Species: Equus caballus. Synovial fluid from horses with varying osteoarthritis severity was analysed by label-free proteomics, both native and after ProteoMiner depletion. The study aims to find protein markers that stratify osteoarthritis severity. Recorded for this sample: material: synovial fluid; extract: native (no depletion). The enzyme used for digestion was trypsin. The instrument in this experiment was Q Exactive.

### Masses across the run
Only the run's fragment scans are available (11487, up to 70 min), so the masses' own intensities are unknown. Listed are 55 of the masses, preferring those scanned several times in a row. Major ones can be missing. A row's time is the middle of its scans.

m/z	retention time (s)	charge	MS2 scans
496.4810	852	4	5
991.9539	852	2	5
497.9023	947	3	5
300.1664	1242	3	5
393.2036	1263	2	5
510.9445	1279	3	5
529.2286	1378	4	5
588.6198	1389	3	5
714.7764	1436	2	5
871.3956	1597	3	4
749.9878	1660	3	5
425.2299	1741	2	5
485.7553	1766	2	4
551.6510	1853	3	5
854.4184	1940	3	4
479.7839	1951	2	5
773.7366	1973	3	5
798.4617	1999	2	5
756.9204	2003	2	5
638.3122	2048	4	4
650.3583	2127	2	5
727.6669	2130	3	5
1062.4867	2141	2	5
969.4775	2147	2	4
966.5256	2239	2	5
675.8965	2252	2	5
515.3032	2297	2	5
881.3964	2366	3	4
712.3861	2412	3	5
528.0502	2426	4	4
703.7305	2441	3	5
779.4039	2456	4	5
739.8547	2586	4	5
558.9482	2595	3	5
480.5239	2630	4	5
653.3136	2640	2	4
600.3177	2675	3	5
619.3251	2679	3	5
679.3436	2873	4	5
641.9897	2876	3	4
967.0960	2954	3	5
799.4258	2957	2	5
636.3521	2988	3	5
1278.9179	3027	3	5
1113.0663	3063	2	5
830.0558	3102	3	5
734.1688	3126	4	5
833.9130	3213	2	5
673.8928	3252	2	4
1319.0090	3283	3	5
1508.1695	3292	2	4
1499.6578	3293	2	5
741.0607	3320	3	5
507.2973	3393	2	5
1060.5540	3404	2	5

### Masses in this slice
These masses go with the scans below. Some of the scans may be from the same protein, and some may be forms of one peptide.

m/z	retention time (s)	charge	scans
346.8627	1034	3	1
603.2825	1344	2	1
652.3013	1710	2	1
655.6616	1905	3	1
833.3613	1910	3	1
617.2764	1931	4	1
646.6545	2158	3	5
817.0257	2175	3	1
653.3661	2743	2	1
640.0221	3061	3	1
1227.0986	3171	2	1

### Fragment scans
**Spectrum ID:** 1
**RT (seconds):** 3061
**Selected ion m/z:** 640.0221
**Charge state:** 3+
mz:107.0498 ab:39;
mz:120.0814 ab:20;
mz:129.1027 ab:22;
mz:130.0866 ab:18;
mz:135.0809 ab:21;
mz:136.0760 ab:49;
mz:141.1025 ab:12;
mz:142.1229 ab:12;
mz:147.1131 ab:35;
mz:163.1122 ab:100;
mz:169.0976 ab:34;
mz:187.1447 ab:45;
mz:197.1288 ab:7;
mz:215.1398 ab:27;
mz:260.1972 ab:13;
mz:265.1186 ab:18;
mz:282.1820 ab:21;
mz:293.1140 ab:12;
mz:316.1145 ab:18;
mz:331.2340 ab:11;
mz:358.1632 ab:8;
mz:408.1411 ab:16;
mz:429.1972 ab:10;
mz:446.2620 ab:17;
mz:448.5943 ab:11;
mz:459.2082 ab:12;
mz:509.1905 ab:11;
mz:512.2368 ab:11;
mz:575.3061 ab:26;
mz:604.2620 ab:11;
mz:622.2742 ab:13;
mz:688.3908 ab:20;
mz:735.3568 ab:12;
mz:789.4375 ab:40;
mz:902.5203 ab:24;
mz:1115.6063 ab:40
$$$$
Possible peptides:
1) ITYEDLPAIITIEDAIK (0.99)
Labelled peaks: 129.1027 [y1-H2O] | 130.0866 [y1-NH3] | 136.0760 [imm. Y] | 141.1025 [PA-CO internal] | 147.1131 [y1] | 169.0976 [PA internal] | 187.1447 [a2] | 197.1288 [b2-H2O] | 215.1398 [b2] | 260.1972 [y2] | 265.1186 [TY internal] | 282.1820 [LPA internal] | 293.1140 [YE internal] | 316.1145 [EDA internal] | 331.2340 [y3] | 358.1632 [EDL internal] | 408.1411 [YED internal] | 429.1972 [IEDA internal] | 446.2620 [y4] | 459.2082 [TIED internal] | 509.1905 [TYED internal] | 575.3061 [y5] | 604.2620 [b5-H2O] | 622.2742 [b5] | 688.3908 [y6] | 735.3568 [b6] | 789.4375 [y7] | 902.5203 [y8]

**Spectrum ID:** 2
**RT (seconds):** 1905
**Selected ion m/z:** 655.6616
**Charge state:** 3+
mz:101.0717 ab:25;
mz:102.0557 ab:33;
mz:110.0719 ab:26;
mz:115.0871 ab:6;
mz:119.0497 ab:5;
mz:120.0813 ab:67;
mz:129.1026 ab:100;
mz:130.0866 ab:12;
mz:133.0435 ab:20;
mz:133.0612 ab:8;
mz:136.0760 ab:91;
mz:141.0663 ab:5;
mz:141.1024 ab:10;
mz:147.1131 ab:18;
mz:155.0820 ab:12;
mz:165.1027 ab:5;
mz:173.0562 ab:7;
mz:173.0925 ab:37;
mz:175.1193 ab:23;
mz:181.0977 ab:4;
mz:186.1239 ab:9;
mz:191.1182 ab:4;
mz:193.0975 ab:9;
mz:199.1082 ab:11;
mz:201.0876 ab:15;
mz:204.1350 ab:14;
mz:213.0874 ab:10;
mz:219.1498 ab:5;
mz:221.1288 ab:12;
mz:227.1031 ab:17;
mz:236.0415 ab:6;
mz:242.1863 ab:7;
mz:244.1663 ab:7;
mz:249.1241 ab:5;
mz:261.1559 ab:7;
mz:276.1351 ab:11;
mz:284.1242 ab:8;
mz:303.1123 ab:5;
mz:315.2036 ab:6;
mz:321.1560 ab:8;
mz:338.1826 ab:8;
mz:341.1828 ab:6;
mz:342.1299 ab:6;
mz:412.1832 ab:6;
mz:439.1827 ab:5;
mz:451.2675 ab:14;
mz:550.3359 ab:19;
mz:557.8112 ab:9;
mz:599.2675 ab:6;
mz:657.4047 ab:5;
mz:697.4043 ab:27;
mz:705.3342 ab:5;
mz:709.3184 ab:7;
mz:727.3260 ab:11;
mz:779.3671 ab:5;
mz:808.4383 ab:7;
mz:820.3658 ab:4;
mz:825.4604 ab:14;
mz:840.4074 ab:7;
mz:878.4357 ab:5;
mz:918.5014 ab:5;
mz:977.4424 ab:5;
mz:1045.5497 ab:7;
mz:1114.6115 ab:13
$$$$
Possible peptides:
1) KYNQGNQSGYQFVLYR (0.99)
Labelled peaks: 101.0717 [imm. Q] | 120.0813 [imm. F] | 136.0760 [imm. Y] | 175.1193 [y1] | 321.1560 [y2-NH3] | 338.1826 [y2] | 451.2675 [y3] | 550.3359 [y4] | 697.4043 [y5] | 705.3342 [b6] | 808.4383 [y6-NH3] | 825.4604 [y6] | 977.4424 [b9] | 1045.5497 [y8]

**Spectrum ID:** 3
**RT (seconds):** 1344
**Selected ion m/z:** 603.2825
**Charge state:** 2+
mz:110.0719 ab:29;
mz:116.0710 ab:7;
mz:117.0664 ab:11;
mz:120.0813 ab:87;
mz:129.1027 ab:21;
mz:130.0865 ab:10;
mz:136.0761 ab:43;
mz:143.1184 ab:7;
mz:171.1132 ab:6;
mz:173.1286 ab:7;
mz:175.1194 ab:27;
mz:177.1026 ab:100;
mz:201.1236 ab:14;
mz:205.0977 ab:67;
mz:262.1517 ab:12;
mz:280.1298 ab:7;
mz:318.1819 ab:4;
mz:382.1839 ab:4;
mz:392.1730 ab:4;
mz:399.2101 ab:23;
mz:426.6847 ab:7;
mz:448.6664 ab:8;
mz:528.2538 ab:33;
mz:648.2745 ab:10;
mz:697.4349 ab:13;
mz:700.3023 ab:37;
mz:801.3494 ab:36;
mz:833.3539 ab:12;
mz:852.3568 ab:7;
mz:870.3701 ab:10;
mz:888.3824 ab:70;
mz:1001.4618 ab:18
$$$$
Possible peptides:
1) GFLSTGDEHSR (0.99)
Labelled peaks: 110.0719 [imm. H] | 120.0813 [imm. F] | 173.1286 [LS-CO internal] | 175.1194 [y1] | 177.1026 [a2] | 201.1236 [LS internal] | 205.0977 [b2] | 262.1517 [y2] | 318.1819 [b3] | 382.1839 [y3-NH3] | 392.1730 [y7-H2O^2+] | 399.2101 [y3] | 528.2538 [y4] | 700.3023 [y6] | 801.3494 [y7] | 870.3701 [y8-H2O] | 888.3824 [y8] | 1001.4618 [y9]

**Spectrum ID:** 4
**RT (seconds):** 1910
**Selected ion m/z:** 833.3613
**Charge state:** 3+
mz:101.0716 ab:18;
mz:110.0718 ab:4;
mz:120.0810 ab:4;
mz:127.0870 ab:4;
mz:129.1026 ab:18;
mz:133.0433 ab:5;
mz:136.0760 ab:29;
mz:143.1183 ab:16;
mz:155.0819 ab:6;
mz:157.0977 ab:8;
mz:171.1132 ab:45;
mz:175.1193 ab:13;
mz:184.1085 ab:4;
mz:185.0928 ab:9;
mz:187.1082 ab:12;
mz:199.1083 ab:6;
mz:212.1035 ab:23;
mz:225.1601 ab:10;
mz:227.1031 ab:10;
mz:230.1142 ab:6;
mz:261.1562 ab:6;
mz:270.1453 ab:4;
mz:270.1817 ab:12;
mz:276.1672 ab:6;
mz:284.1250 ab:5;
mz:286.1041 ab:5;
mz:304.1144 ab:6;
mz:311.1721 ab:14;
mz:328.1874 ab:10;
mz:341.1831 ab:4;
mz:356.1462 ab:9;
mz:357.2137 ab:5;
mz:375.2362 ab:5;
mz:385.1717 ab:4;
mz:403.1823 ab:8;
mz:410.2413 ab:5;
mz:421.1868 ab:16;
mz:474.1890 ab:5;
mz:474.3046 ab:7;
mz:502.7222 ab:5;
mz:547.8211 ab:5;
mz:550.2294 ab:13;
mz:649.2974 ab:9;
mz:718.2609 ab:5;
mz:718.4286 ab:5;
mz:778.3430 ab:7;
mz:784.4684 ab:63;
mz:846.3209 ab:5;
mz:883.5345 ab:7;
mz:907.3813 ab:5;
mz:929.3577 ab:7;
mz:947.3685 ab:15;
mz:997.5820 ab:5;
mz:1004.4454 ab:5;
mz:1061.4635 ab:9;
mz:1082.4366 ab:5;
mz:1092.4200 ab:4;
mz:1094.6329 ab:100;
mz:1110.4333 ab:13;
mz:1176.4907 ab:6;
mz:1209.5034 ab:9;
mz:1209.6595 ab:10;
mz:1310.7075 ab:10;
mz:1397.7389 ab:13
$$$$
Possible peptides:
1) (+57.02)-ATFGC(+57.02)HDTYVLDGPEEVEC(+57.02)NK (0.70)
Labelled peaks: 101.0716 [a1] | 110.0718 [imm. H] | 120.0810 [imm. F] | 129.1026 [y1-H2O] | 133.0433 [imm. C(cam)] | 136.0760 [imm. Y] | 212.1035 [b2-H2O] | 230.1142 [b2] | 261.1562 [y2] | 284.1250 [GPE internal] | 328.1874 [VLD internal] | 356.1462 [PEE internal] | 421.1868 [y3] | 474.1890 [b8^2+] | 502.7222 [y8^2+] | 550.2294 [y4] | 649.2974 [y5] | 778.3430 [y6] | 846.3209 [b7] | 907.3813 [y7] | 929.3577 [b8-H2O] | 947.3685 [b8] | 1004.4454 [y8] | 1061.4635 [y9] | 1082.4366 [a9] | 1092.4200 [b9-H2O] | 1110.4333 [b9] | 1176.4907 [y10] | 1209.5034 [b10]

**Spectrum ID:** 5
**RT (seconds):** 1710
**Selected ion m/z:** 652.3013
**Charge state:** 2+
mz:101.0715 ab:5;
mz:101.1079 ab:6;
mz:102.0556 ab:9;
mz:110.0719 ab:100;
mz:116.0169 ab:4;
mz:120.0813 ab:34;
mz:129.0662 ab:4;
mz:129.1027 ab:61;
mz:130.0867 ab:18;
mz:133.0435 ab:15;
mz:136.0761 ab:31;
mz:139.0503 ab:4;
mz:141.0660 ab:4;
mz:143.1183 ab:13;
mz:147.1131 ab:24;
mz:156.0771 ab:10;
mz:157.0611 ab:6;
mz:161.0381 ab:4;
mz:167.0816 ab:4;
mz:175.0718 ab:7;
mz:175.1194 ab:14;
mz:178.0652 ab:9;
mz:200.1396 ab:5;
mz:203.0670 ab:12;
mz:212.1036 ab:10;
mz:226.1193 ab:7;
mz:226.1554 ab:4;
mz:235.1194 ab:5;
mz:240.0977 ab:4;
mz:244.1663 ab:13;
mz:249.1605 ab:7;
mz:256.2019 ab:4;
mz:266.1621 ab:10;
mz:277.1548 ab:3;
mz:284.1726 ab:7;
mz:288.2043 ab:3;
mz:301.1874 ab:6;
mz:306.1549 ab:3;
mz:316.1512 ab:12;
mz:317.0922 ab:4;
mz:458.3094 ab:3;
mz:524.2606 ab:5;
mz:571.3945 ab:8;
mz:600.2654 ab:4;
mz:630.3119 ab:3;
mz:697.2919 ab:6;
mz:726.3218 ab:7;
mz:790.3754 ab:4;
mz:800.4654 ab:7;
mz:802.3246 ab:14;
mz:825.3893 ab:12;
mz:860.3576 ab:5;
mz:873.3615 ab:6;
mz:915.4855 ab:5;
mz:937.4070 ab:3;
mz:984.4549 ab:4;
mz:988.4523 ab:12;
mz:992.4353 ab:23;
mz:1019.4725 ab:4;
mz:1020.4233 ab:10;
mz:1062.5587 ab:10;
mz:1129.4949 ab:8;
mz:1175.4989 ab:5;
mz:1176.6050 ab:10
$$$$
Possible peptides:
1) SDLYVSDAFHK + a sodium ion in place of a proton (+21.982 Da) (site open) (0.90)
Labelled peaks: 101.1079 [imm. K] | 110.0719 [imm. H] | 120.0813 [imm. F] | 129.1027 [y1-H2O] | 130.0867 [y1-NH3] | 136.0761 [imm. Y] | 147.1131 [y1] | 175.0718 [a2] | 203.0670 [b2] | 249.1605 [LY-CO internal] | 266.1621 [y2-H2O] | 277.1548 [LY internal] | 284.1726 [y2] | 316.1512 [b3] | 726.3218 [y6] | 802.3246 [b7] | 825.3893 [y7] | 873.3615 [b8] | 988.4523 [y8] | 992.4353 [a9] | 1020.4233 [b9]

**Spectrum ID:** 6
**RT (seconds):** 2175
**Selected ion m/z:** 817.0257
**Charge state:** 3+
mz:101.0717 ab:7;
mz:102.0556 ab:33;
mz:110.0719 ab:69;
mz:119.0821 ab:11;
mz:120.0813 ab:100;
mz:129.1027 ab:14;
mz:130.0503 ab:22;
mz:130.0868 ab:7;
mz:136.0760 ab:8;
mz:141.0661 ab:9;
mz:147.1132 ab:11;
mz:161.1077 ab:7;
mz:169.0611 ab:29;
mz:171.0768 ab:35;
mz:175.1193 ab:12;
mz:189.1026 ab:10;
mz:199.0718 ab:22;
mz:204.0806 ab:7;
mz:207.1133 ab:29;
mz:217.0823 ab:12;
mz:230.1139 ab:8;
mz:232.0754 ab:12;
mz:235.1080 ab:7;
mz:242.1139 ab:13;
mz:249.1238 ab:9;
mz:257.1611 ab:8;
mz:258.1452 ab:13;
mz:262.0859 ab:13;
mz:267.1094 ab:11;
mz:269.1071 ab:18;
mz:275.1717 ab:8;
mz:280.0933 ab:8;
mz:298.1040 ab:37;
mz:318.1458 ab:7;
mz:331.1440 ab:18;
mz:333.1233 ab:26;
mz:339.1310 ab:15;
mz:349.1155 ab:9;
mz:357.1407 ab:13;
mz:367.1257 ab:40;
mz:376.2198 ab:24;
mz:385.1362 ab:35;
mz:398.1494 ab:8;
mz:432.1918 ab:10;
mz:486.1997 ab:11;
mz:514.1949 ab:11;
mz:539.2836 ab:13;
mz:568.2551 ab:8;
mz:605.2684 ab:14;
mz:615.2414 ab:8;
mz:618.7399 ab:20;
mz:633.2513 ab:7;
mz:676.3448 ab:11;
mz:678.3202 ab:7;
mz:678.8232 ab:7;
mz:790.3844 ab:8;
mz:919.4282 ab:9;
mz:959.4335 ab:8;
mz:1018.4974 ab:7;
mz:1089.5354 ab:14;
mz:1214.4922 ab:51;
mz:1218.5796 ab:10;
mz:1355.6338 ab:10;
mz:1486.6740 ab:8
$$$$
Possible peptides:
1) (-17.03)-QGESFTC(+57.02)AVMHEAVENHYTQK (0.99)
Labelled peaks: 101.0717 [imm. Q] | 102.0556 [imm. E] | 110.0719 [imm. H] | 120.0813 [imm. F] | 129.1027 [y1-H2O] | 130.0868 [y1-NH3] | 136.0760 [imm. Y] | 141.0661 [a2] | 147.1132 [y1] | 169.0611 [b2] | 199.0718 [ES-H2O internal] | 204.0806 [C(+57.02)A-CO internal] | 207.1133 [SF-CO internal] | 217.0823 [ES internal] | 230.1139 [TQ internal] | 232.0754 [C(+57.02)A internal] | 235.1080 [SF internal] | 249.1238 [FT internal] | 257.1611 [y2-H2O] | 258.1452 [y2-NH3] | 262.0859 [TC(+57.02) internal] | 267.1094 [HE internal] | 269.1071 [MH internal] | 275.1717 [y2] | 280.0933 [b3-H2O] | 298.1040 [b3] | 331.1440 [C(+57.02)AV internal] | 333.1233 [TC(+57.02)A internal] | 357.1407 [a4] | 367.1257 [b4-H2O] | 376.2198 [y3] | 385.1362 [b4] | 398.1494 [MHE internal] | 432.1918 [TC(+57.02)AV internal] | 514.1949 [b5-H2O] | 539.2836 [y4] | 615.2414 [b6-H2O] | 633.2513 [b6] | 676.3448 [y5] | 678.3202 [y11^2+] | 678.8232 [y11^2+ 13C] | 790.3844 [y6] | 919.4282 [y7] | 959.4335 [y16^2+] | 1018.4974 [y8] | 1089.5354 [y9] | 1218.5796 [y10] | 1355.6338 [y11] | 1486.6740 [y12]

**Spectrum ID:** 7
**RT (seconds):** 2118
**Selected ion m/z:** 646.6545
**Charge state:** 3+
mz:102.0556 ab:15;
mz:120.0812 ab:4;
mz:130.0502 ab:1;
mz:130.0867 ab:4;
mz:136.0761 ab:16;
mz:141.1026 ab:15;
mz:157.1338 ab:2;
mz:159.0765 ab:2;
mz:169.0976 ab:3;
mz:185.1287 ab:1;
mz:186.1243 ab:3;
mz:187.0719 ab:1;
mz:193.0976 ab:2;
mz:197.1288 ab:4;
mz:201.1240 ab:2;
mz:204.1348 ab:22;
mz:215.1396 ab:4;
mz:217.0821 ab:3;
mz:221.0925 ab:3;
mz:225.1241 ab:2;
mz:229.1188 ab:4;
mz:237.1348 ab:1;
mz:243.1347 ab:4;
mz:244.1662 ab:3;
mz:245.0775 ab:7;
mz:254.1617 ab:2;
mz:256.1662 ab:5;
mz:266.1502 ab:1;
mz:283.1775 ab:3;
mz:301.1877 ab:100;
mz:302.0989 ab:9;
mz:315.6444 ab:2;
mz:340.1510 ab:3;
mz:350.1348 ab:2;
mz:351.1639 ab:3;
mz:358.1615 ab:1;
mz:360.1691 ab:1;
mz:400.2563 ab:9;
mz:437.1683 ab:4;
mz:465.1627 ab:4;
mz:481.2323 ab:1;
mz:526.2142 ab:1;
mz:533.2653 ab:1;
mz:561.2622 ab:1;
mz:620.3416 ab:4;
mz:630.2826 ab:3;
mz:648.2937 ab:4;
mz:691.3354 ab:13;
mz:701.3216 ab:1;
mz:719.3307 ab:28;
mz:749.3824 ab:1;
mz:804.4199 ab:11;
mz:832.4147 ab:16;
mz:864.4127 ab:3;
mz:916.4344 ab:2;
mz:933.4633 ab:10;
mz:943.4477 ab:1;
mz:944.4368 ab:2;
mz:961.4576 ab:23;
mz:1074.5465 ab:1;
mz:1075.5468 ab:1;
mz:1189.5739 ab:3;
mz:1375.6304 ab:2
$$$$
Possible peptides: unassigned

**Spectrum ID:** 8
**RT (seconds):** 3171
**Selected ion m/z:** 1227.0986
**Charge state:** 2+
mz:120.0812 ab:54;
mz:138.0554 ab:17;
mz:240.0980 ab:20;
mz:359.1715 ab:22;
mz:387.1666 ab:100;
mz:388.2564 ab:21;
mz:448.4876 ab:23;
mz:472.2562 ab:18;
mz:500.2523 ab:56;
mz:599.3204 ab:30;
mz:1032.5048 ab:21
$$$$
Possible peptides:
1) (-17.03)-QQFLVYC(+57.02)EIDATGNGWTVLQK (0.90)
Labelled peaks: 120.0812 [imm. F] | 240.0980 [b2] | 359.1715 [a3] | 387.1666 [b3] | 388.2564 [y3] | 472.2562 [a4] | 500.2523 [b4] | 599.3204 [b5]

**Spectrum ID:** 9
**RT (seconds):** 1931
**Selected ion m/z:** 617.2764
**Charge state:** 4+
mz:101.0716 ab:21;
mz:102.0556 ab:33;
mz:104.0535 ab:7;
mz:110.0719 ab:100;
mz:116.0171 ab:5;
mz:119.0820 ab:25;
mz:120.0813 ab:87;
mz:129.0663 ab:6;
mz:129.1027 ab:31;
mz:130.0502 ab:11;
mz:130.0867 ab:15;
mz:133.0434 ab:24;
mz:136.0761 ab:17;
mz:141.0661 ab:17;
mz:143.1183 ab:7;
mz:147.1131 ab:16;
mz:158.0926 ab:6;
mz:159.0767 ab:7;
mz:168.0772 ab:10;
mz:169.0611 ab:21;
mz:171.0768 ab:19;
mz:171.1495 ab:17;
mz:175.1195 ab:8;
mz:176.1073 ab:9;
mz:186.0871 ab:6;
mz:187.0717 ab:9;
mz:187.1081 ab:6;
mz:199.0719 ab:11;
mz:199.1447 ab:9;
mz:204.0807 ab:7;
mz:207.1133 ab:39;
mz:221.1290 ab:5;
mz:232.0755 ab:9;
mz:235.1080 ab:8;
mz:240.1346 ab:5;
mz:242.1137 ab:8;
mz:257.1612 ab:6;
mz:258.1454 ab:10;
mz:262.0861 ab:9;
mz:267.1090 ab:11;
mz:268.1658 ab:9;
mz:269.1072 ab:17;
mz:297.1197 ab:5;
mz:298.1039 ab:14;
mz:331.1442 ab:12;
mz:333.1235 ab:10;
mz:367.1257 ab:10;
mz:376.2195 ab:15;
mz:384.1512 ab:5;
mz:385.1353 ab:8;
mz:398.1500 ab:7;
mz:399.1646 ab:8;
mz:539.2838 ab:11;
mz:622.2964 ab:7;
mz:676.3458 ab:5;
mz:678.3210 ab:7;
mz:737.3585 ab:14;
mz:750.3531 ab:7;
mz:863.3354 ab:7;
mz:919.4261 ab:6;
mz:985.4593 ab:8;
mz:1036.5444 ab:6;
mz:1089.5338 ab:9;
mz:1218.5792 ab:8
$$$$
Relative to scan 6, this peptide measures about 17.02 Da heavier. The peaks in common include scan 6's y1, y3, y4, y5, y7, y9, y10 and y11^2+. Shifted by that mass: that scan's b2 to 186.0871.
Possible peptides:
1) QGESFTC(+57.02)AVMHEAVENHYTQK (0.90)
Labelled peaks: 101.0716 [a1] | 102.0556 [imm. E] | 104.0535 [imm. M] | 110.0719 [imm. H] | 120.0813 [imm. F] | 129.1027 [y1-H2O] | 130.0867 [y1-NH3] | 133.0434 [imm. C(cam)] | 136.0761 [imm. Y] | 147.1131 [y1] | 158.0926 [a2] | 159.0767 [GE-CO internal] | 168.0772 [b2-H2O] | 169.0611 [b2-NH3] | 186.0871 [b2] | 187.0717 [GE internal] | 204.0807 [C(+57.02)A-CO internal] | 207.1133 [SF-CO internal] | 232.0755 [C(+57.02)A internal] | 235.1080 [SF internal] | 257.1612 [y2-H2O] | 258.1454 [y2-NH3] | 262.0861 [TC(+57.02) internal] | 267.1090 [HE internal] | 269.1072 [MH internal] | 297.1197 [b3-H2O] | 298.1039 [b3-NH3] | 331.1442 [C(+57.02)AV internal] | 333.1235 [TC(+57.02)A internal] | 376.2195 [y3] | 384.1512 [b4-H2O] | 385.1353 [b4-NH3] | 398.1500 [MHE internal] | 539.2838 [y4] | 676.3458 [y5] | 678.3210 [y11^2+] | 863.3354 [b8-H2O] | 919.4261 [y7] | 1089.5338 [y9] | 1218.5792 [y10]

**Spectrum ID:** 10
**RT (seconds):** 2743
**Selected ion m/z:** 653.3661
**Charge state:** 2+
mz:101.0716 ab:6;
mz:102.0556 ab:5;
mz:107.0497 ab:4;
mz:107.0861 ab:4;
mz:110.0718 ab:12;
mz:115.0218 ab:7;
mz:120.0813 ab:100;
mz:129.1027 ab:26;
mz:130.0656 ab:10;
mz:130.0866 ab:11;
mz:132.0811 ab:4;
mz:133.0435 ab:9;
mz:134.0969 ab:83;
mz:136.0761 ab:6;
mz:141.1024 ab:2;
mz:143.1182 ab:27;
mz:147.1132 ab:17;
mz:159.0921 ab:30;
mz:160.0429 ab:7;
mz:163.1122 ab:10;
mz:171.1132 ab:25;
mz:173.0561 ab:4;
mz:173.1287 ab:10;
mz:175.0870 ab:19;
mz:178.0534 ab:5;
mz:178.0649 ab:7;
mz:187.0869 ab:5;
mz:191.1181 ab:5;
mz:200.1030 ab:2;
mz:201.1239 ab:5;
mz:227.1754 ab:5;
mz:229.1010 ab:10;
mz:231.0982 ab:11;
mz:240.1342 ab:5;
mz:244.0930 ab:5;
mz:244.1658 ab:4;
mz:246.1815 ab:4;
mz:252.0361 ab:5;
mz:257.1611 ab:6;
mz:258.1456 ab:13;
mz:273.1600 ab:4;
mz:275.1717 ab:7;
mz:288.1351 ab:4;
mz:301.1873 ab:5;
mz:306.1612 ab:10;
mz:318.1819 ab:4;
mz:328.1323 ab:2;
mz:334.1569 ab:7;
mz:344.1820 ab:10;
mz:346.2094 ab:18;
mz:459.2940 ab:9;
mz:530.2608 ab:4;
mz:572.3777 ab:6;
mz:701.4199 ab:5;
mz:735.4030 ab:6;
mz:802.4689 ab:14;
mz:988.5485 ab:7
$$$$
Possible peptides:
1) VAFWTELLAQK (0.99)
Labelled peaks: 101.0716 [imm. Q] | 102.0556 [imm. E] | 120.0813 [imm. F] | 129.1027 [y1-H2O] | 130.0866 [y1-NH3] | 143.1182 [a2] | 147.1132 [y1] | 159.0921 [imm. W] | 171.1132 [b2] | 200.1030 [AQ internal] | 227.1754 [LL internal] | 231.0982 [TE internal] | 257.1611 [y2-H2O] | 258.1456 [y2-NH3] | 275.1717 [y2] | 288.1351 [WT internal] | 306.1612 [FW-CO internal] | 318.1819 [b3] | 334.1569 [FW internal] | 344.1820 [TEL internal] | 346.2094 [y3] | 459.2940 [y4] | 530.2608 [WTEL internal] | 572.3777 [y5] | 701.4199 [y6] | 802.4689 [y7] | 988.5485 [y8]

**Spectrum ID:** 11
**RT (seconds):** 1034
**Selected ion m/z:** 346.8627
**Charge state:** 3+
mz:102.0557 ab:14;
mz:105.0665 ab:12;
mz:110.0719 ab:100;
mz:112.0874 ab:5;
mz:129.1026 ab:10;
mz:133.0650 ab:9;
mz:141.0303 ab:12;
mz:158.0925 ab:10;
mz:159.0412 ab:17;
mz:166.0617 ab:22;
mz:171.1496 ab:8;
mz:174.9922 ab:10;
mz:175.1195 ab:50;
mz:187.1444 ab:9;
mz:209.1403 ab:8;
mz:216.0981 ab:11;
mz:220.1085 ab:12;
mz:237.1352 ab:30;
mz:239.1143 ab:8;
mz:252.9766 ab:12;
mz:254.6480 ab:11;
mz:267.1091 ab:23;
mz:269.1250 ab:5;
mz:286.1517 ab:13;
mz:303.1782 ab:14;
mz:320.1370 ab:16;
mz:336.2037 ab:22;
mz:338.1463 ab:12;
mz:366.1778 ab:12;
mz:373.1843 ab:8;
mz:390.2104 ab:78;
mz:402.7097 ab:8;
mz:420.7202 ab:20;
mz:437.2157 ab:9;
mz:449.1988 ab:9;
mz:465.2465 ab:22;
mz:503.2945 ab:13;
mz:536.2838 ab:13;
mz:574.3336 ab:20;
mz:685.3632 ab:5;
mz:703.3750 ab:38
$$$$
Possible peptides:
1) VVHEALSQR (0.99)
Labelled peaks: 102.0557 [imm. E] | 110.0719 [imm. H] | 112.0874 [imm. R-NH3] | 158.0925 [y1-NH3] | 171.1496 [a2] | 175.1195 [y1] | 209.1403 [VH-CO internal] | 216.0981 [SQ internal] | 237.1352 [VH internal] | 239.1143 [HE-CO internal] | 267.1091 [HE internal] | 286.1517 [y2-NH3] | 303.1782 [y2] | 320.1370 [HEA-H2O internal] | 336.2037 [b3] | 338.1463 [HEA internal] | 366.1778 [VHE internal] | 373.1843 [y3-NH3] | 390.2104 [y3] | 420.7202 [y7^2+] | 437.2157 [VHEA internal] | 465.2465 [b4] | 503.2945 [y4] | 536.2838 [b5] | 574.3336 [y5] | 685.3632 [y6-H2O] | 703.3750 [y6]

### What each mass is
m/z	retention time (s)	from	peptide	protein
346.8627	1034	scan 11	VVHEALSQR	IGHE
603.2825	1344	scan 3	GFLSTGDEHSR	Carboxylic ester hydrolase (A0A9L0SFT5)
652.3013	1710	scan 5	SDLYVSDAFHK plus a sodium ion in place of a proton (+21.982 Da), site not determined	SERPINC1
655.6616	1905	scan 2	KYNQGNQSGYQFVLYR	KNG1
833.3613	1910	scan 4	(+57.02)-ATFGC(+57.02)HDTYVLDGPEEVEC(+57.02)NK (uncertain)	APOH, if the peptide is right
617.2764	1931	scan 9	QGESFTC(+57.02)AVMHEAVENHYTQK	IGHM
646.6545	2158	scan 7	not assigned	-
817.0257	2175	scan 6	(-17.03)-QGESFTC(+57.02)AVMHEAVENHYTQK	IGHM
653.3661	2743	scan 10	VAFWTELLAQK	Carboxylic ester hydrolase (A0A9L0SFT5)
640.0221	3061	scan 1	ITYEDLPAIITIEDAIK	Xanthine dehydrogenase/oxidase (A0A3Q2H3V8)
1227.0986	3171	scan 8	(-17.03)-QQFLVYC(+57.02)EIDATGNGWTVLQK	FGG

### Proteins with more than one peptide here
- Scans 3 and 10: 2 peptides of Carboxylic ester hydrolase (LOC100050685, A0A9L0SFT5). These scans cover residues 177-187 and 530-540 of its 550 residues.